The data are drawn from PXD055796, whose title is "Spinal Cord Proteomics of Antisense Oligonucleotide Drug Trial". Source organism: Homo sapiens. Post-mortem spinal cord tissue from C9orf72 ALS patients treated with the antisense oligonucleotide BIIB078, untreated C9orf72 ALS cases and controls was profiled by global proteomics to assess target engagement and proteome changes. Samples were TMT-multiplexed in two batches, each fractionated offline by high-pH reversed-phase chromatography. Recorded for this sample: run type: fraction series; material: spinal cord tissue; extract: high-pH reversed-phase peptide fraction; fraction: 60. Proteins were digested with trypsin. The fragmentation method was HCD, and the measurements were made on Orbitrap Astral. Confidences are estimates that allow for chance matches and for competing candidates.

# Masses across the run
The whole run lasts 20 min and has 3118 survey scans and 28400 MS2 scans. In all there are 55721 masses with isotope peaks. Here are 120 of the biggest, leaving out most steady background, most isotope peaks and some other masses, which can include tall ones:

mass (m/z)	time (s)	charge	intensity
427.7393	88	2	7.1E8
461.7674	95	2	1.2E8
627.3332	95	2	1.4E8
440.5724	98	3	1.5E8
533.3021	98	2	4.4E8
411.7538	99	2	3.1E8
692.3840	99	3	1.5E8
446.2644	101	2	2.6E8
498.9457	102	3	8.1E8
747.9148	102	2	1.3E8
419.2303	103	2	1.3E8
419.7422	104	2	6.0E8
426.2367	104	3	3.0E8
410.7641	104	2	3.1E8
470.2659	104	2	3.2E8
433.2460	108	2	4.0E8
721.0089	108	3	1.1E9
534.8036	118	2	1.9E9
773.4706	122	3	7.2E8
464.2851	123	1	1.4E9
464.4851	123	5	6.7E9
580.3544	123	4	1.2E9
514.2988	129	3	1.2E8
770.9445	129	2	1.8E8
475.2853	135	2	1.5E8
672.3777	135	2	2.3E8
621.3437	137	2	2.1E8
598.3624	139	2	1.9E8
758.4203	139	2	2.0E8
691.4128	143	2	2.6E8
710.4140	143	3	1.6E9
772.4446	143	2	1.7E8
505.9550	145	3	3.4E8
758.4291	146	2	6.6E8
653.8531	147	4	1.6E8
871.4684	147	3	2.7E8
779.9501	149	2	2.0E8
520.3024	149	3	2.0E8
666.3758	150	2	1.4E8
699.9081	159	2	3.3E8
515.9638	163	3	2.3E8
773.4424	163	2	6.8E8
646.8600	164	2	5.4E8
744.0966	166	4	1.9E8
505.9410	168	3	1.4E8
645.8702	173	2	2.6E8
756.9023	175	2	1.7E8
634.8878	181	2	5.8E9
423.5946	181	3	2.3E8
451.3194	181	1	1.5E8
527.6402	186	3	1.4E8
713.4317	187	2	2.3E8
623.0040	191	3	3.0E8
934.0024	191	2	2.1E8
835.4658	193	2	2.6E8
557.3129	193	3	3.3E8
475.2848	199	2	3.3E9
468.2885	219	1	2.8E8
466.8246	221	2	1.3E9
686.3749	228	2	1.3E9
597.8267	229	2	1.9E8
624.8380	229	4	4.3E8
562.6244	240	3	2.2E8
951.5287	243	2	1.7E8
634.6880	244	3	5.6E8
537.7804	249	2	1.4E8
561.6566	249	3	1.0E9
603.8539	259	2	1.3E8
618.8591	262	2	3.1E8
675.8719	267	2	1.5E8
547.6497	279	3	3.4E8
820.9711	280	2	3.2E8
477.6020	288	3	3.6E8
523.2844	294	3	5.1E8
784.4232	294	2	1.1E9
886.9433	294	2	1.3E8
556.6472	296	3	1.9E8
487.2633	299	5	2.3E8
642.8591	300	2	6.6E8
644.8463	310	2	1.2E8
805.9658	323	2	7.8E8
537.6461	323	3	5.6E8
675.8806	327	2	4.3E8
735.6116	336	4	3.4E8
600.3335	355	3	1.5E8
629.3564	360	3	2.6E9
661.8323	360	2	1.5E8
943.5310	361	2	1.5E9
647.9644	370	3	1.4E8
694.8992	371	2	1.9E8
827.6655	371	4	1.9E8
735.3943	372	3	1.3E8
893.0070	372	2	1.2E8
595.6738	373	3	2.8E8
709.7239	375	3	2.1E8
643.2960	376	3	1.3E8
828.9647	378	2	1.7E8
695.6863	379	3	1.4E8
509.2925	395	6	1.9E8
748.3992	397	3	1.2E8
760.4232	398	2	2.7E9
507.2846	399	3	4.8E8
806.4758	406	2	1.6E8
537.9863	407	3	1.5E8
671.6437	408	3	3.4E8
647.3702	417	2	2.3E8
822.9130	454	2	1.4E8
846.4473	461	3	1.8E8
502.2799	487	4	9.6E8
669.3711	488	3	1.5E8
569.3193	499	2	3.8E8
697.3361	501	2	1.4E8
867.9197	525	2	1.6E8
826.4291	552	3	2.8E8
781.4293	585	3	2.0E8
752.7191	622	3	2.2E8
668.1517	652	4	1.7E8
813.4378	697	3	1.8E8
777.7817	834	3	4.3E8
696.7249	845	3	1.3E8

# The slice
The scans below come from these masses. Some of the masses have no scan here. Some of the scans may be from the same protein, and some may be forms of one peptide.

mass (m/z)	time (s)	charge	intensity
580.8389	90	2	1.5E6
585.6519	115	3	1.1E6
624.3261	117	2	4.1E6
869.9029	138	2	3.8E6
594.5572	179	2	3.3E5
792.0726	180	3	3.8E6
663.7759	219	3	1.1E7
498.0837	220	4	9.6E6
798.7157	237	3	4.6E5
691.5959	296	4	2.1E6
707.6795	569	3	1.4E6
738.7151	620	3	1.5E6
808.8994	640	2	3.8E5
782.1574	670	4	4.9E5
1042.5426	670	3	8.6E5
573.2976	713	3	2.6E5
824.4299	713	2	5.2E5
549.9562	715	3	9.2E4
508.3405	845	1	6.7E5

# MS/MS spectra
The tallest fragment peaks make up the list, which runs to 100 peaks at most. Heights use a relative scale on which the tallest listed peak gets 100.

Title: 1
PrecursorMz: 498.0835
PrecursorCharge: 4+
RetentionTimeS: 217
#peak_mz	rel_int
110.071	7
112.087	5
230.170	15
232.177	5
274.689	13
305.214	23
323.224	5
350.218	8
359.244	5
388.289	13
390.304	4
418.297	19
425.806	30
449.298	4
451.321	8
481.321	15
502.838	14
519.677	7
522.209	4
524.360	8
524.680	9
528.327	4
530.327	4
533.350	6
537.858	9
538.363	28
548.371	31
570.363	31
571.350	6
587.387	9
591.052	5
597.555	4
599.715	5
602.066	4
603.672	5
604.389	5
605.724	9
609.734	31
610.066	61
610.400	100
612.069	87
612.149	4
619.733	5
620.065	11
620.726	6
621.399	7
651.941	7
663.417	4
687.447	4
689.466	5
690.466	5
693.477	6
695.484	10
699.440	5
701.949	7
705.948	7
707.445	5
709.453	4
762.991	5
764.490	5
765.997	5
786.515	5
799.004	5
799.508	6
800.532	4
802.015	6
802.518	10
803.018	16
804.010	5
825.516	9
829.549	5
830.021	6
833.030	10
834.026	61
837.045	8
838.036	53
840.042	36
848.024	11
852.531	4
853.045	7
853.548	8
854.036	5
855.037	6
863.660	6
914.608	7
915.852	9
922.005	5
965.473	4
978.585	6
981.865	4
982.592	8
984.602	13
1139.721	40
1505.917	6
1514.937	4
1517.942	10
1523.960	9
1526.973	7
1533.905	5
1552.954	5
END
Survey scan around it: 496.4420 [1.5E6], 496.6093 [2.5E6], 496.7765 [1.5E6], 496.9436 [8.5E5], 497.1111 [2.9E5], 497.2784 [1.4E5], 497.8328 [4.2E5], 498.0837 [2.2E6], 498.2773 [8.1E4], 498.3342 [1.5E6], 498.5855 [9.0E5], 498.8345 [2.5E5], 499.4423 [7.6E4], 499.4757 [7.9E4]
Shortlist:
1. (+304.21)-LK(+304.21)PGAPLRPK(+304.21), 99%
Source protein: Filamin-A (FLNA, P21333)
Fragment ions: 451.321 [y1], 548.371 [y2], 274.689 [y2^2], 914.608 [y5], 1139.721 [y8], 570.363 [y8^2], 786.515 [y9^2], 524.680 [y9^3], 418.297 [b1], 425.806 [b2^2], 502.838 [b4^2], 538.363 [b5^2], 481.321 [b8^3], 687.447 [y3-NH3], 800.532 [y4-NH3], 449.298 [y5-NH3^2], 390.304 [a1], 587.387 [K(+304.21)PG internal], 112.087 [immonium R-NH3], 305.214 [cleaved tag]

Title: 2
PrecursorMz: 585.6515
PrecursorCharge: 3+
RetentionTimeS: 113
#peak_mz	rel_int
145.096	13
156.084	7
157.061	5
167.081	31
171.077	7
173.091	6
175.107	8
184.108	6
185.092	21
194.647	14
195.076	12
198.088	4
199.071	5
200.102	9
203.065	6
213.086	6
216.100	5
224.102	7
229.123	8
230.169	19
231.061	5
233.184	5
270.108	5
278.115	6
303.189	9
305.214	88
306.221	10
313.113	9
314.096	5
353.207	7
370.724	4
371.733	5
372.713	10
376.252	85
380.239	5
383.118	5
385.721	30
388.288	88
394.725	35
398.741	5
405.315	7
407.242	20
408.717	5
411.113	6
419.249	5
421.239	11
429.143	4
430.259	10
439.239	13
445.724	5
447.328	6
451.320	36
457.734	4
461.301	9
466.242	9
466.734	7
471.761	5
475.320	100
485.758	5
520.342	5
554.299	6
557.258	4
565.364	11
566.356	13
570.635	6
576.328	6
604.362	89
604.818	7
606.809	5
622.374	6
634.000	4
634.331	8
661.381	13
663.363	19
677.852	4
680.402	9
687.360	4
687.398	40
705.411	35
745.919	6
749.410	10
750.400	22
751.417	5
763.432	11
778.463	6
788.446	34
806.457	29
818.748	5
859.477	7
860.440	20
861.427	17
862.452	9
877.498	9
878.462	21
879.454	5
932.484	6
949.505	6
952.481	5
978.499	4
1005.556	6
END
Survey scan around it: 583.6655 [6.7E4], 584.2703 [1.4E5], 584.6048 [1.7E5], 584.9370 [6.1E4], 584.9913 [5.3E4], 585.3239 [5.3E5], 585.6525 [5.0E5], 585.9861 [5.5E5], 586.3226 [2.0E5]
Shortlist: unidentified

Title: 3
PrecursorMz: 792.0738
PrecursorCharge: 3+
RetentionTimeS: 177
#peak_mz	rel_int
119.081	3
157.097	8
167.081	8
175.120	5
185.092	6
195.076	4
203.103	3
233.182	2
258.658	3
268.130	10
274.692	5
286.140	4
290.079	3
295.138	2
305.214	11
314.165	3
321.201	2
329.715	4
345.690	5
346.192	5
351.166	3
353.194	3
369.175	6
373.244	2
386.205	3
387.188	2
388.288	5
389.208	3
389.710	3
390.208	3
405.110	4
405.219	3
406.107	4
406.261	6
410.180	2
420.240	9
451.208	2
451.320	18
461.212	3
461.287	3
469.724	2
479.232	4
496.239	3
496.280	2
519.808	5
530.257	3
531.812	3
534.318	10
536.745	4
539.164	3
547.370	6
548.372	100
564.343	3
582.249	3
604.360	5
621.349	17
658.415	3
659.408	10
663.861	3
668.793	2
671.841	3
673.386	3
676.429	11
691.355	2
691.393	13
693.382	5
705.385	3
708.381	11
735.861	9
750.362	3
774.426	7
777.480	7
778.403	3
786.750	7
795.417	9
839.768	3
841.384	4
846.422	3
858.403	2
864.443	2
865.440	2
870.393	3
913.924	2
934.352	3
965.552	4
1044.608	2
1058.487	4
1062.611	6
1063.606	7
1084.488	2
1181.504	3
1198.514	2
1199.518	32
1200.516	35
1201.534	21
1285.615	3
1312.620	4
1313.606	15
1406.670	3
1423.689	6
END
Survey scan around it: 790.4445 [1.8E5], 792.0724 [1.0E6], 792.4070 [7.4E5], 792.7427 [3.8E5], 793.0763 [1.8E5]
Shortlist:
1. (+304.21)-TQSSSC(+57.02)EDLPSTTQPK(+304.21), 99%
Source protein: a variant or close relative of Peripheral plasma membrane protein CASK (CASK, O14936)
Fragment ions: 451.320 [y1], 548.372 [y2], 274.692 [y2^2], 676.429 [y3], 777.480 [y4], 965.552 [y6], 1062.611 [y7], 531.812 [y7^2], 406.261 [b1], 534.318 [b2], 621.349 [b3], 708.381 [b4], 795.417 [b5], 1084.488 [b7], 1199.518 [b8], 1312.620 [b9], 659.408 [y3-NH3], 1044.608 [y7-H2O], 691.355 [b4-NH3], 1181.504 [b8-H2O], 157.097 [PS-CO internal], 167.081 [PS-H2O internal], 185.092 [PS internal], 203.103 [TT internal], 268.130 [PST-H2O internal], 286.140 [PST internal], 290.079 [C(+57.02)E internal], 387.188 [PSTT internal], 405.110 [C(+57.02)ED internal], 305.214 [cleaved tag], 1063.606 [y7 13C], 1200.516 [b8 13C]

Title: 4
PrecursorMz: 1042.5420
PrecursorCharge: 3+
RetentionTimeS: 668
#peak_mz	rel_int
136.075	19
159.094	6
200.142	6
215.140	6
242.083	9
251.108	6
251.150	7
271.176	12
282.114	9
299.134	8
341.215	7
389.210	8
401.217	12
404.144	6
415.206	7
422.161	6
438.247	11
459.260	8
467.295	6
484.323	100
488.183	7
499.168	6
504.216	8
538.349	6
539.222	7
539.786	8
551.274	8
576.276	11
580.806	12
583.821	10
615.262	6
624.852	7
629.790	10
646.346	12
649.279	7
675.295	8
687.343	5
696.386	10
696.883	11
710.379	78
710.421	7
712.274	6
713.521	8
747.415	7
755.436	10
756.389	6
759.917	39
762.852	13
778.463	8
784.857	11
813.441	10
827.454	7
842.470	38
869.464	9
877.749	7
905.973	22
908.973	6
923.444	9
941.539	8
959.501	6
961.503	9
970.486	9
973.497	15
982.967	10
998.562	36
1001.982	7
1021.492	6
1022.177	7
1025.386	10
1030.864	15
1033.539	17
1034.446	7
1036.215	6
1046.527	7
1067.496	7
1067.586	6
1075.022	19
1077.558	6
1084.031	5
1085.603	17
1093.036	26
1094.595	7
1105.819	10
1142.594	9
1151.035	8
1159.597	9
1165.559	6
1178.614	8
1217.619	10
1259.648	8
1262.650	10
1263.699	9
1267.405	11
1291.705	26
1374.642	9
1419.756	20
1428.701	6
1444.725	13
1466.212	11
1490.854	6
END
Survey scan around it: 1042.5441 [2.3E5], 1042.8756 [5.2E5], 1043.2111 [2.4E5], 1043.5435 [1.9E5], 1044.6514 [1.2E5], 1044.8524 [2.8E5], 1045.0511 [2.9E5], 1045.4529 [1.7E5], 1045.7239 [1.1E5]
Shortlist:
1. (+304.21)-RLEGDMATIQVYEETSGVSVGDPVLR, 99%
Source protein: V-type proton ATPase catalytic subunit A (ATP6V1A, P38606)
Fragment ions: 484.323 [y4], 755.436 [y7], 842.470 [y8], 941.539 [y9], 998.562 [y10], 1085.603 [y11], 1444.725 [y14], 438.247 [b5^2], 1077.558 [b7], 1178.614 [b8], 1291.705 [b9], 646.346 [b9^2], 1419.756 [b10], 710.379 [b10^2], 759.917 [b11^2], 905.973 [b13^2], 970.486 [b14^2], 1093.036 [b17^2], 1142.594 [b18^2], 271.176 [y2-NH3], 467.295 [y4-NH3], 1067.586 [y11-H2O], 908.973 [y17-H2O^2], 580.806 [b8-H2O^2], 1084.031 [b17-H2O^2], 1263.699 [a9], 215.140 [TI internal], 341.215 [IQV internal], 136.075 [immonium Y]

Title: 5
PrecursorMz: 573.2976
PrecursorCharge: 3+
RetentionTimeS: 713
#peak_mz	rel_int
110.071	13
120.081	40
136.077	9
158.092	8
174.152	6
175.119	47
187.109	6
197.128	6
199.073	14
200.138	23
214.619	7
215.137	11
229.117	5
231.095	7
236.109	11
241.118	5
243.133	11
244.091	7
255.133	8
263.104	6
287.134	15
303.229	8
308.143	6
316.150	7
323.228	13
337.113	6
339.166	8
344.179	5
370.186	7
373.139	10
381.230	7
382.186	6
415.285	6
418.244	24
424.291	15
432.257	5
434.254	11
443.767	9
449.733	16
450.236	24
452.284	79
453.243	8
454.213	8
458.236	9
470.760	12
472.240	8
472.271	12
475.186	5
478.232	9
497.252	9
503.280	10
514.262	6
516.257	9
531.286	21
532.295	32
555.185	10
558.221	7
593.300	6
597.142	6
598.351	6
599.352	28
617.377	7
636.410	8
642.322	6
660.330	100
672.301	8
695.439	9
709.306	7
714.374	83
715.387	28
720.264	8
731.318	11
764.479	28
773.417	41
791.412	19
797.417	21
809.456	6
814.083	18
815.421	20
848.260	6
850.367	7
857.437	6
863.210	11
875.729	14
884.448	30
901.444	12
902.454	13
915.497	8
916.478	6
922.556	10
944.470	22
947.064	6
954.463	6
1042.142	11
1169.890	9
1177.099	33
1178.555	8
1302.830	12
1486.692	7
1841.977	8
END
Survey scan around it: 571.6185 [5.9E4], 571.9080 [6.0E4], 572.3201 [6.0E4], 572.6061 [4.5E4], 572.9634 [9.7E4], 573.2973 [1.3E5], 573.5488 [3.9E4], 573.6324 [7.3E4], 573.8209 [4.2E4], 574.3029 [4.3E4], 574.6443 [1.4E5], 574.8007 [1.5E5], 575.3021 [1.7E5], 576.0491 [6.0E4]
Shortlist:
1. (+304.21)-FFDTELENLER as its M+1 isotope, 99%
Source protein: Serine/threonine-protein kinase 10 (STK10, O94804)
Fragment ions: 175.119 [y1], 531.286 [y4], 660.330 [y5], 773.417 [y6], 902.454 [y7], 452.284 [b1], 599.352 [b2], 714.374 [b3], 815.421 [b4], 944.470 [b5], 158.092 [y1-NH3], 287.134 [y2-NH3], 514.262 [y4-NH3], 642.322 [y5-H2O], 884.448 [y7-H2O], 797.417 [b4-H2O], 424.291 [a1], 916.478 [a5], 215.137 [EL-CO internal], 231.095 [TE internal], 243.133 [EL internal], 244.091 [EN internal], 263.104 [FD internal], 344.179 [TEL internal], 120.081 [immonium F]

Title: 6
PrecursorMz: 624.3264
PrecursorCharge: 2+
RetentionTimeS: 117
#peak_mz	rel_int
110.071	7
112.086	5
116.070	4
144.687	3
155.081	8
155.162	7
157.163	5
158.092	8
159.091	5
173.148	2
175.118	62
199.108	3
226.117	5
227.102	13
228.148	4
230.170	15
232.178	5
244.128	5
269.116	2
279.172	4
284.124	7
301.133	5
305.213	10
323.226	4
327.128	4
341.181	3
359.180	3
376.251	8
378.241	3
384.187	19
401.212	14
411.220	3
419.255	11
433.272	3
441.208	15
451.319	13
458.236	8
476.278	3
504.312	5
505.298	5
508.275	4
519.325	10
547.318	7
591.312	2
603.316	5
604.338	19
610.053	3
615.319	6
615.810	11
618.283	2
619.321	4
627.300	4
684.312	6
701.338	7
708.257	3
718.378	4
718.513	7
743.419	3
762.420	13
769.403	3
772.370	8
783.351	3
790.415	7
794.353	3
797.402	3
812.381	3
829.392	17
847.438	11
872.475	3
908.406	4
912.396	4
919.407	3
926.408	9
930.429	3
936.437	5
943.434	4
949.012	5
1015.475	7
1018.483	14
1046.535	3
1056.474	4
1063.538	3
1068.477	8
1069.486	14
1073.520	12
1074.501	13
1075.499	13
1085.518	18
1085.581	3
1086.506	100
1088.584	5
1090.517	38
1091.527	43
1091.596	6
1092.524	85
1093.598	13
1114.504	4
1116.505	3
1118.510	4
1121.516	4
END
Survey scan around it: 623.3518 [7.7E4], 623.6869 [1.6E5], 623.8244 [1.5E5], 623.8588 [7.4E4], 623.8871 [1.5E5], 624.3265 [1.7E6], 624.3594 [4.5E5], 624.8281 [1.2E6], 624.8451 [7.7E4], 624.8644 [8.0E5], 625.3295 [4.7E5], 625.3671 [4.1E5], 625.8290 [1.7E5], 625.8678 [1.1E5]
Shortlist:
1. (+304.21)-NGAGWGPER, 99%
Source protein: Integrin beta-4 (ITGB4, P16144)
Fragment ions: 175.118 [y1], 401.212 [y3], 458.236 [y4], 701.338 [y6], 772.370 [y7], 829.392 [y8], 419.255 [b1], 476.278 [b2], 547.318 [b3], 604.338 [b4], 790.415 [b5], 847.438 [b6], 1073.520 [b8], 158.092 [y1-NH3], 384.187 [y3-NH3], 441.208 [y4-NH3], 684.312 [y6-NH3], 519.325 [a3], 762.420 [a5], 615.319 [p-H2O^2], 615.810 [p-NH3^2], 284.124 [GPE internal], 112.086 [immonium R-NH3], 159.091 [immonium W], 305.213 [cleaved tag]

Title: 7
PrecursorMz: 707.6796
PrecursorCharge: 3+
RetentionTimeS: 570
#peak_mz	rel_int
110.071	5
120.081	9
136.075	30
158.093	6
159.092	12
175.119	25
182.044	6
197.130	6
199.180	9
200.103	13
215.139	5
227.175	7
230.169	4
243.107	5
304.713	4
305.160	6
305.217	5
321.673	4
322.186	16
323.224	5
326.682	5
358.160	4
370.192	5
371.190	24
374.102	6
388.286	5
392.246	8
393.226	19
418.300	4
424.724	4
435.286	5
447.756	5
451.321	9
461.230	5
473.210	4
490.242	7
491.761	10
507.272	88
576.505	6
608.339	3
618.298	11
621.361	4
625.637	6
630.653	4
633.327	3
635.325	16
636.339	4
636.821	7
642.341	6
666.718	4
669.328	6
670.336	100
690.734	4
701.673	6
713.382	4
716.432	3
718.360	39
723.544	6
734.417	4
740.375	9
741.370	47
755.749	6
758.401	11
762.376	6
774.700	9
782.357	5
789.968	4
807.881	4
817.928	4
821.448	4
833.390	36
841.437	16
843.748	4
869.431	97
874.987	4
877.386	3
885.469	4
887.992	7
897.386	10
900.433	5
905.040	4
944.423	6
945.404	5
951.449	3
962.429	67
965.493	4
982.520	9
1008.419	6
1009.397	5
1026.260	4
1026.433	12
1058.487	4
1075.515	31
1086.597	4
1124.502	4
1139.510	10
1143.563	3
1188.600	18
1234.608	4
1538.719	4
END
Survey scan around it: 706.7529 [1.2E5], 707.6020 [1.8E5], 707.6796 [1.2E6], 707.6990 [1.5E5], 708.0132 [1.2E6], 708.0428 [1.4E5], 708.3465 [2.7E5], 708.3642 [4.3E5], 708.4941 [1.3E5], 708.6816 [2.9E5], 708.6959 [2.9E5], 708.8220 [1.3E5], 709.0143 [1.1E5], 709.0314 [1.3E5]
Shortlist:
1. (+304.21)-SDYAQLLEDM(+15.99)QNAFR, 99%
Source protein: V-type proton ATPase catalytic subunit A (ATP6V1A, P38606)
Fragment ions: 175.119 [y1], 322.186 [y2], 393.226 [y3], 635.325 [y5], 782.357 [y6], 897.386 [y7], 1026.433 [y8], 1139.510 [y9], 807.881 [y13^2], 392.246 [b1], 507.272 [b2], 670.336 [b3], 741.370 [b4], 869.431 [b5], 982.520 [b6], 158.093 [y1-NH3], 305.160 [y2-NH3], 490.242 [y4-NH3], 618.298 [y5-NH3], 718.360 [y6-CH4SO], 833.390 [y7-CH4SO], 962.429 [y8-CH4SO], 1008.419 [y8-H2O], 1009.397 [y8-NH3], 1075.515 [y9-CH4SO], 1188.600 [y10-CH4SO], 965.493 [b6-NH3], 642.341 [a3], 713.382 [a4], 841.437 [a5], 701.673 [p-H2O^3], 199.180 [LL-CO internal], 200.103 [AQ internal], 227.175 [LL internal], 243.107 [QN internal], 358.160 [LED internal], 120.081 [immonium F], 136.075 [immonium Y]

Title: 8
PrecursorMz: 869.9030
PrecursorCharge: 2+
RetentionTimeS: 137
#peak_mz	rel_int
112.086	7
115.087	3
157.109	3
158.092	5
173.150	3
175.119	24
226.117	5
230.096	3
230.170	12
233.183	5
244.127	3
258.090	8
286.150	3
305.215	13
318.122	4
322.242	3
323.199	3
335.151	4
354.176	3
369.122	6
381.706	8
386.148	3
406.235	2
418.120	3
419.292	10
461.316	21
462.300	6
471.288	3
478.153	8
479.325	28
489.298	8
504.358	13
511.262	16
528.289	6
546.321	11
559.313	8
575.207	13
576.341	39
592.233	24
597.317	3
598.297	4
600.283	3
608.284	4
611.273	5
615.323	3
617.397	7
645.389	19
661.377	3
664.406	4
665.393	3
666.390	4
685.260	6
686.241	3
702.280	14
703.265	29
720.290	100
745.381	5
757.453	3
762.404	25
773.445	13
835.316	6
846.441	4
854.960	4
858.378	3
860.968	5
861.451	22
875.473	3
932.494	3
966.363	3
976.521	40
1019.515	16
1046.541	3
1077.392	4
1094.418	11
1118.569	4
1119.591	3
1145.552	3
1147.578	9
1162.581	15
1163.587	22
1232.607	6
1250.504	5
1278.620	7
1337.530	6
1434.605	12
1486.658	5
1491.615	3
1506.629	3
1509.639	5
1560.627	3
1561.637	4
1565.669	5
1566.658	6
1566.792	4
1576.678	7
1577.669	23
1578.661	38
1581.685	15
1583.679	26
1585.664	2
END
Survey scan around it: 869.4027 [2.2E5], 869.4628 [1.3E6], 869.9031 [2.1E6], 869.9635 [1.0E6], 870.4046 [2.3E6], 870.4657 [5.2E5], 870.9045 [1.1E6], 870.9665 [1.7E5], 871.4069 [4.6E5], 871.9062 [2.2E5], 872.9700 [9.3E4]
Shortlist:
1. (+304.21)-PSGVQMDQPC(+57.02)C(+57.02)R, 99%
Source protein: Endophilin-A1 (SH3GL2, Q99962)
Fragment ions: 175.119 [y1], 335.151 [y2], 592.233 [y4], 720.290 [y5], 835.316 [y6], 966.363 [y7], 1094.418 [y8], 1250.504 [y10], 1337.530 [y11], 489.298 [b2], 546.321 [b3], 645.389 [b4], 773.445 [b5], 1019.515 [b7], 1147.578 [b8], 157.109 [y1-H2O], 158.092 [y1-NH3], 318.122 [y2-NH3], 478.153 [y3-NH3], 575.207 [y4-NH3], 703.265 [y5-NH3], 1077.392 [y8-NH3], 471.288 [b2-H2O], 617.397 [a4], 226.117 [SGV-H2O internal], 244.127 [SGV internal], 386.148 [QPC(+57.02) internal], 418.120 [PC(+57.02)C(+57.02) internal], 112.086 [immonium R-NH3], 305.215 [cleaved tag]

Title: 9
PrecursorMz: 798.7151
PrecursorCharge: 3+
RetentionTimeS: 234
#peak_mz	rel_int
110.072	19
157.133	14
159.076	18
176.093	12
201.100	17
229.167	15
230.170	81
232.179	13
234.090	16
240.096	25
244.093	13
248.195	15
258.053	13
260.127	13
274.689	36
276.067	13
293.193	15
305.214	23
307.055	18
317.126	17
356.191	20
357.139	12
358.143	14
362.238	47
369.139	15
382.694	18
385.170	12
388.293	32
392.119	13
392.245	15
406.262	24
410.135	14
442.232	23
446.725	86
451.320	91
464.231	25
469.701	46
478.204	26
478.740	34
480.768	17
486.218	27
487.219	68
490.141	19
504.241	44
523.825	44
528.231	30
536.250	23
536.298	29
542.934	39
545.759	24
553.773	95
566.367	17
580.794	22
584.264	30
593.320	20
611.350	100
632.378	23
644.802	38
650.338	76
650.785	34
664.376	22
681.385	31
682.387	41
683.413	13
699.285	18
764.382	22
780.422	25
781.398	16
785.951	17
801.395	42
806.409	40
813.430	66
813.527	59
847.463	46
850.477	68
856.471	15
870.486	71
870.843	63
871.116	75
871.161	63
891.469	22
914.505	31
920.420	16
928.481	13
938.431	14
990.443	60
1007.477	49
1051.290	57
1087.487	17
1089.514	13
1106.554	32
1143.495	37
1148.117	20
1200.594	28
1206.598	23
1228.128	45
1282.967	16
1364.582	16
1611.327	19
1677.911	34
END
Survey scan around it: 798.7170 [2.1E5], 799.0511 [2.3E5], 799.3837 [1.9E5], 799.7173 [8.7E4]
Shortlist:
1. (+304.21)-GSSNNQDVVTC(+57.02)DMAC(+57.02)K(+304.21), 99%
Source protein: Transmembrane protein 214 (TMEM214, Q6NUQ4)
Fragment ions: 451.320 [y1], 611.350 [y2], 682.387 [y3], 813.430 [y4], 644.802 [y8^2], 362.238 [b1], 536.298 [b3], 650.338 [b4], 764.382 [b5], 1007.477 [b7], 1106.554 [b8], 664.376 [y3-H2O], 990.443 [b7-NH3], 1089.514 [b8-NH3], 442.232 [QDVV internal], 305.214 [cleaved tag]

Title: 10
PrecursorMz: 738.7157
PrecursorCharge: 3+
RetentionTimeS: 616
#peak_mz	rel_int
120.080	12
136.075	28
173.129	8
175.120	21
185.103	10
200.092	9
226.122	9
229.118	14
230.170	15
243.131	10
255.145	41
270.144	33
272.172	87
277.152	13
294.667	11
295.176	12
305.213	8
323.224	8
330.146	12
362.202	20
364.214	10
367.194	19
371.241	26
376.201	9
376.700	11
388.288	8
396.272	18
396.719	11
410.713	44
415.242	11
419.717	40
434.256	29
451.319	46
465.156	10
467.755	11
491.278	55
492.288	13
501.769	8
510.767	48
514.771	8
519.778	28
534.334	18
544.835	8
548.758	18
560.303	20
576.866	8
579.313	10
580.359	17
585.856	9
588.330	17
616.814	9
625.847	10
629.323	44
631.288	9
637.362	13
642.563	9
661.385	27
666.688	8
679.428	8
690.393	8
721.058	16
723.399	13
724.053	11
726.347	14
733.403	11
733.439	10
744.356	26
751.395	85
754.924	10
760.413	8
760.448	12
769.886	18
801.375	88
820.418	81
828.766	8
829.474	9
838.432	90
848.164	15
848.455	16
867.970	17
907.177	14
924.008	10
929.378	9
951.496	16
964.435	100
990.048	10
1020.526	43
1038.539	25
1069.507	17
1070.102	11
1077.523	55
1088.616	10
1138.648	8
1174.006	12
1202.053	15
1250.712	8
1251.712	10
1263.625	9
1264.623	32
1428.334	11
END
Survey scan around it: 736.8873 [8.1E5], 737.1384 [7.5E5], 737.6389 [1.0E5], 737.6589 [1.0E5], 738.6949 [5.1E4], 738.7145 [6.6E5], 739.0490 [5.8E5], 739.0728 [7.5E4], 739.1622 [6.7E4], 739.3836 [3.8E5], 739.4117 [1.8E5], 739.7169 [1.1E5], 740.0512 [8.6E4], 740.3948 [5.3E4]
Shortlist:
1. (+304.21)-EGPYSISVLYGDEEVPR, 99%
Source protein: Filamin-A (FLNA, P21333)
Fragment ions: 175.120 [y1], 272.172 [y2], 371.241 [y3], 629.323 [y5], 744.356 [y6], 801.375 [y7], 964.435 [y8], 1077.523 [y9], 1263.625 [y11], 434.256 [b1], 491.278 [b2], 588.330 [b3], 751.395 [b4], 838.432 [b5], 951.496 [b6], 1038.539 [b7], 1250.712 [b9], 255.145 [y2-NH3], 726.347 [y6-H2O], 820.418 [b5-H2O], 1020.526 [b7-H2O], 723.399 [a4], 229.118 [EV internal], 136.075 [immonium Y], 305.213 [cleaved tag], 1251.712 [b9 13C]

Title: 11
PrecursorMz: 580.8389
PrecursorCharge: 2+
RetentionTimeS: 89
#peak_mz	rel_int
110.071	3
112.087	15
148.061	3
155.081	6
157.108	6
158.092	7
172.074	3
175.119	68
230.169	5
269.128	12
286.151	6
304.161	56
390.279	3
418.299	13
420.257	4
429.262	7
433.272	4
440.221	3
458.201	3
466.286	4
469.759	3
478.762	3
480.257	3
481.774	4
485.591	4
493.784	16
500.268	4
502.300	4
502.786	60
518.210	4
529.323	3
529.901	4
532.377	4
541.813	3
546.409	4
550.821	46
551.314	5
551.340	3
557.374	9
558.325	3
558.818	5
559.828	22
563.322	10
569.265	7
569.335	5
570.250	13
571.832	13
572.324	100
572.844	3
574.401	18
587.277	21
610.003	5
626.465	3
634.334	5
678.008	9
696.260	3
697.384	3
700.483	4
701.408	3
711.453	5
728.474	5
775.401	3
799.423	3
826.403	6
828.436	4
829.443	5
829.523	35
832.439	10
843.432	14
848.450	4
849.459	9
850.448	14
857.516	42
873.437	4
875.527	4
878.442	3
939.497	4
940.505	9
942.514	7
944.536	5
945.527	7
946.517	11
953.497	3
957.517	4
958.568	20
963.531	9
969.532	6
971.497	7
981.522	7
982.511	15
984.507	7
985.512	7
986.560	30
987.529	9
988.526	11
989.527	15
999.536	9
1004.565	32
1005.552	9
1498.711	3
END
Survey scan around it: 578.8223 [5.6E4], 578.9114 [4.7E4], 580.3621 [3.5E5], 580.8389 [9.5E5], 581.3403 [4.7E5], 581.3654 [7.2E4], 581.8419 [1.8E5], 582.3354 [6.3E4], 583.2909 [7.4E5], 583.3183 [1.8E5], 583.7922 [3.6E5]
Shortlist:
1. (+304.21)-LRPGEER, 80%
Source protein: Integrin beta-4 (ITGB4, P16144), if the peptide is right
Fragment ions: 175.119 [y1], 304.161 [y2], 587.277 [y5], 418.299 [b1], 574.401 [b2], 728.474 [b4], 857.516 [b5], 429.262 [b5^2], 986.560 [b6], 493.784 [b6^2], 157.108 [y1-H2O], 158.092 [y1-NH3], 286.151 [y2-H2O], 569.265 [y5-H2O], 570.250 [y5-NH3], 557.374 [b2-NH3], 711.453 [b4-NH3], 420.257 [b5-H2O^2], 969.532 [b6-NH3], 546.409 [a2], 700.483 [a4], 829.523 [a5], 958.568 [a6], 571.832 [p-H2O^2], 572.324 [p-NH3^2], 155.081 [PG internal], 112.087 [immonium R-NH3]

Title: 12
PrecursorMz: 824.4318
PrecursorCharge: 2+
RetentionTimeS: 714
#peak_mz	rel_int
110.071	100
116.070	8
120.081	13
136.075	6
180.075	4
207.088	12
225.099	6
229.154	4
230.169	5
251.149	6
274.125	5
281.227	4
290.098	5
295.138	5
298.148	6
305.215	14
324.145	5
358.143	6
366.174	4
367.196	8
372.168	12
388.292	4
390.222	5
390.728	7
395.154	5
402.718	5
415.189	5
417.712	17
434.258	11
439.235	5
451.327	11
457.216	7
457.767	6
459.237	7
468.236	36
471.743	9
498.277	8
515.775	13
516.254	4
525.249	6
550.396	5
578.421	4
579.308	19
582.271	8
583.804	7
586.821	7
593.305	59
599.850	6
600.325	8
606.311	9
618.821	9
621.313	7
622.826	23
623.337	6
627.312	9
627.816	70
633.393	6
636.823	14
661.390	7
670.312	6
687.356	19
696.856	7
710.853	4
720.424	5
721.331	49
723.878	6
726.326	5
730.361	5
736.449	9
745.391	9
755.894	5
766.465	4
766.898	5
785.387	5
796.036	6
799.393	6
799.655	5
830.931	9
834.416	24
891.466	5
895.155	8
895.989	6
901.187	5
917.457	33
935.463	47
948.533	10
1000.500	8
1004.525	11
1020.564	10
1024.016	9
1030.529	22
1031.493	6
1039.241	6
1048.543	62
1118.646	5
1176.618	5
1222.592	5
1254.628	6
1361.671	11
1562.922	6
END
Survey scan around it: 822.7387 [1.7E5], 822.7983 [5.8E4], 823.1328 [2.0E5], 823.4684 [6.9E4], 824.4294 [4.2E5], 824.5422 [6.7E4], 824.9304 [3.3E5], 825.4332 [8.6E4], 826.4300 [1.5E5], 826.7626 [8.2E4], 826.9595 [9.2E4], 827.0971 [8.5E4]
Shortlist:
1. (+304.21)-EGDDLTLHSFLP, 99%
Source protein: P-selectin glycoprotein ligand 1 (SELPLG, Q14242)
Fragment ions: 116.070 [y1], 229.154 [y2], 434.258 [b1], 606.311 [b3], 721.331 [b4], 834.416 [b5], 935.463 [b6], 1048.543 [b7], 593.305 [b8^2], 636.823 [b9^2], 766.898 [b11^2], 917.457 [b6-H2O], 1030.529 [b7-H2O], 1254.628 [b9-H2O], 627.816 [b9-H2O^2], 207.088 [HS-H2O internal], 225.099 [HS internal], 251.149 [LH internal], 372.168 [HSF internal], 110.071 [immonium H], 120.081 [immonium F], 305.215 [cleaved tag]

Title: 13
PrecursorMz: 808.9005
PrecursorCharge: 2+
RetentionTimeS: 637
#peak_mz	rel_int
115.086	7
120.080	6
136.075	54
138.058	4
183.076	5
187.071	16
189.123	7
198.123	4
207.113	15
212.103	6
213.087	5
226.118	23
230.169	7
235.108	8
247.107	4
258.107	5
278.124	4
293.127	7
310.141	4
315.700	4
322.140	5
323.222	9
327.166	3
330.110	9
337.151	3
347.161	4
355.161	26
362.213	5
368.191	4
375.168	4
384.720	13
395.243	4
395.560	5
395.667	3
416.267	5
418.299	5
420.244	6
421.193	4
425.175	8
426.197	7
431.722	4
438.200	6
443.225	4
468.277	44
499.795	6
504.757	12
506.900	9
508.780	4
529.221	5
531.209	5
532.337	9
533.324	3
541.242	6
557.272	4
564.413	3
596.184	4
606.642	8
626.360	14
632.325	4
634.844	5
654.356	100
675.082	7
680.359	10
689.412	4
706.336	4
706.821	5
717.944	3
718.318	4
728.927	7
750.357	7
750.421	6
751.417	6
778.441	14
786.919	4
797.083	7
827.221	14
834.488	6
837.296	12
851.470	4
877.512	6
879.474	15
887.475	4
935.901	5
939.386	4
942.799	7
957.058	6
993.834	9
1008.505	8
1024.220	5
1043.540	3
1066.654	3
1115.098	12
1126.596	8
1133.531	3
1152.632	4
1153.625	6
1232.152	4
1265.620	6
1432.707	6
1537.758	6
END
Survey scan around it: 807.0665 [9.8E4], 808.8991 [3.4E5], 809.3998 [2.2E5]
Shortlist:
1. (+304.21)-YWPQEAGEYAV, 99%
Source protein: Filamin-A (FLNA, P21333)
Fragment ions: 189.123 [y2], 468.277 [b1], 654.356 [b2], 751.417 [b3], 879.474 [b4], 1008.505 [b5], 1265.620 [b8], 626.360 [a2], 851.470 [a4], 258.107 [EAG internal], 337.151 [PQE-H2O internal], 355.161 [PQE internal], 426.197 [PQEA internal], 541.242 [WPQE internal], 136.075 [immonium Y]

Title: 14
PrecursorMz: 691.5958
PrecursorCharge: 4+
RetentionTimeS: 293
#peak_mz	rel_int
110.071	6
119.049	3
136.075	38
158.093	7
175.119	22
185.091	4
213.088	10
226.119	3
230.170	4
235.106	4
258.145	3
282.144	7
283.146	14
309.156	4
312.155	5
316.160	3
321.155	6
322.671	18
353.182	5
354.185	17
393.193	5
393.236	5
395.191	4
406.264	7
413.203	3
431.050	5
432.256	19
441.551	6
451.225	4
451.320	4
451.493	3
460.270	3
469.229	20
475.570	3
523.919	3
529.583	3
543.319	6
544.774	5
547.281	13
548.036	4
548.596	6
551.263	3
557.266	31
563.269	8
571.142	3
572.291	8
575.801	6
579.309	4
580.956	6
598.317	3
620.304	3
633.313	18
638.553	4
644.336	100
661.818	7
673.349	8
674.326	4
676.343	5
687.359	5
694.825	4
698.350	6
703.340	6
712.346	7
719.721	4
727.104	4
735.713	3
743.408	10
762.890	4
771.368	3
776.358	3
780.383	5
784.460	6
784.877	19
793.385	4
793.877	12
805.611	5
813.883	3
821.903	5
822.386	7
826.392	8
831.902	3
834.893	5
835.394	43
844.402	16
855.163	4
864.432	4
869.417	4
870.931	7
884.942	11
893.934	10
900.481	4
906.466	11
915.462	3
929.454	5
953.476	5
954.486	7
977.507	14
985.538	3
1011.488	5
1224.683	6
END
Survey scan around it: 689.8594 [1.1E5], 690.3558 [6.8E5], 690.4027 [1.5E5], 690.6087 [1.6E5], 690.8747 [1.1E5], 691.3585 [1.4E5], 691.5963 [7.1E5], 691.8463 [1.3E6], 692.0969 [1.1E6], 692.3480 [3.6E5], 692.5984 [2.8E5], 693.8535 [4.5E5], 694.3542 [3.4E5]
Shortlist:
1. (+304.21)-THIQDNHDGTYTVAYVPDVTGR, 99%
Source protein: Filamin-A (FLNA, P21333)
Fragment ions: 175.119 [y1], 432.256 [y4], 547.281 [y5], 644.336 [y6], 322.671 [y6^2], 743.408 [y7], 906.466 [y8], 977.507 [y9], 406.264 [b1], 543.319 [b2], 784.460 [b4], 575.801 [b7^2], 633.313 [b8^2], 661.818 [b9^2], 441.551 [b9^3], 712.346 [b10^2], 793.877 [b11^2], 529.583 [b11^3], 844.402 [b12^2], 563.269 [b12^3], 893.934 [b13^2], 929.454 [b14^2], 674.326 [b15^3], 158.093 [y1-NH3], 316.160 [y3-NH3], 784.877 [b11-H2O^2], 835.394 [b12-H2O^2], 884.942 [b13-H2O^2], 185.091 [PD-CO internal], 213.088 [PD internal], 235.106 [AY internal], 258.145 [VTG internal], 312.155 [VPD internal], 413.203 [PDVT internal], 110.071 [immonium H], 136.075 [immonium Y]

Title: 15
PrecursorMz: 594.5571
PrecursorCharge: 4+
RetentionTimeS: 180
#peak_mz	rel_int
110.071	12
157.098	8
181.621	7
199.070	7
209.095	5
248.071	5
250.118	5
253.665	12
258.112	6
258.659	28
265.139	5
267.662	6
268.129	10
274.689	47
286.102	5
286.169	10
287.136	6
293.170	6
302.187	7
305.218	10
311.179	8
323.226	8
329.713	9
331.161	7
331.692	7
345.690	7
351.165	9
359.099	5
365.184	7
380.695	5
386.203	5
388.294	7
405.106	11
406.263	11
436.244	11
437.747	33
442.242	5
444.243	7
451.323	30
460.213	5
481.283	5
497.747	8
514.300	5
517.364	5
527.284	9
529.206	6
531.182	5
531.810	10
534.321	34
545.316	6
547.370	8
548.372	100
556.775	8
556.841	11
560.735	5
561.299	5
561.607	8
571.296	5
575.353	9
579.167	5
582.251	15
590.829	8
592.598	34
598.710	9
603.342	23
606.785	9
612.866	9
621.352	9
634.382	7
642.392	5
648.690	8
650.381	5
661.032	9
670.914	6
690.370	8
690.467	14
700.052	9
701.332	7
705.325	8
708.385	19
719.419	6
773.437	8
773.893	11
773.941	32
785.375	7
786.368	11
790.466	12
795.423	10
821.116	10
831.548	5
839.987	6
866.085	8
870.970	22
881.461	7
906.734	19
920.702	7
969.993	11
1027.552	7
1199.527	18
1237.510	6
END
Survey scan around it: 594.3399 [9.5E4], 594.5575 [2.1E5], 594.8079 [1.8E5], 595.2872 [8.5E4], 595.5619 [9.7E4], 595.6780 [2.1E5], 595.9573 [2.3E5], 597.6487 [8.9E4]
Shortlist:
1. (+304.21)-TQSSSC(+57.02)EDLPSTTQPK(+304.21) as its M+1 isotope, 99%
Source protein: a variant or close relative of Peripheral plasma membrane protein CASK (CASK, O14936)
Fragment ions: 451.323 [y1], 548.372 [y2], 274.689 [y2^2], 531.810 [y7^2], 406.263 [b1], 534.321 [b2], 621.352 [b3], 708.385 [b4], 795.423 [b5], 1199.527 [b8], 603.342 [b3-H2O], 690.370 [b4-H2O], 331.161 [TTQ internal], 405.106 [C(+57.02)ED internal]

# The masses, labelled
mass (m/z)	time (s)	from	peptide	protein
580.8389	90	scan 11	(+304.21)-LRPGEER (uncertain)	ITGB4, if the peptide is right
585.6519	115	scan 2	unknown	-
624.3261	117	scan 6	(+304.21)-NGAGWGPER	ITGB4
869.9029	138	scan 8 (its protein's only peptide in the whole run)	(+304.21)-PSGVQMDQPC(+57.02)C(+57.02)R	SH3GL2 (rests on one peptide)
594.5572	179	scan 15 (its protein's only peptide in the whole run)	(+304.21)-TQSSSC(+57.02)EDLPSTTQPK(+304.21) as its M+1 isotope	a variant or close relative of CASK (rests on one peptide)
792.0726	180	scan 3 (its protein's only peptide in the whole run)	(+304.21)-TQSSSC(+57.02)EDLPSTTQPK(+304.21)	a variant or close relative of CASK (rests on one peptide)
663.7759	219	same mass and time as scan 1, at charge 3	(+304.21)-LK(+304.21)PGAPLRPK(+304.21)	FLNA
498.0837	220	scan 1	(+304.21)-LK(+304.21)PGAPLRPK(+304.21)	FLNA
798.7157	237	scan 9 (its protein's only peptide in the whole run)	(+304.21)-GSSNNQDVVTC(+57.02)DMAC(+57.02)K(+304.21)	TMEM214 (rests on one peptide)
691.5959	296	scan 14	(+304.21)-THIQDNHDGTYTVAYVPDVTGR	FLNA
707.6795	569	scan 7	(+304.21)-SDYAQLLEDM(+15.99)QNAFR	ATP6V1A
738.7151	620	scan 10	(+304.21)-EGPYSISVLYGDEEVPR	FLNA
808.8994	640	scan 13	(+304.21)-YWPQEAGEYAV	FLNA
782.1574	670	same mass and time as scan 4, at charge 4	(+304.21)-RLEGDMATIQVYEETSGVSVGDPVLR	ATP6V1A
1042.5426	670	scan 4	(+304.21)-RLEGDMATIQVYEETSGVSVGDPVLR	ATP6V1A
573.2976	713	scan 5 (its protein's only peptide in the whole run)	(+304.21)-FFDTELENLER as its M+1 isotope	STK10 (rests on one peptide)
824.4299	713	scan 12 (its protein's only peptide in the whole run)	(+304.21)-EGDDLTLHSFLP	SELPLG (rests on one peptide)
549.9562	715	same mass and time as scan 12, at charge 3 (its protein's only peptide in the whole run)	(+304.21)-EGDDLTLHSFLP	SELPLG (rests on one peptide)
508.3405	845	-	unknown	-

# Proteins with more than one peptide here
- Scans 1, 10, 13 and 14: 4 peptides of Filamin-A (FLNA, P21333). These scans cover residues 269-278, 635-645, 1516-1532 and 1594-1615 of its 2647 residues.
- Scans 4 and 7: 2 peptides of V-type proton ATPase catalytic subunit A (ATP6V1A, P38606). These scans cover residues 56-81 and 599-613 of its 617 residues.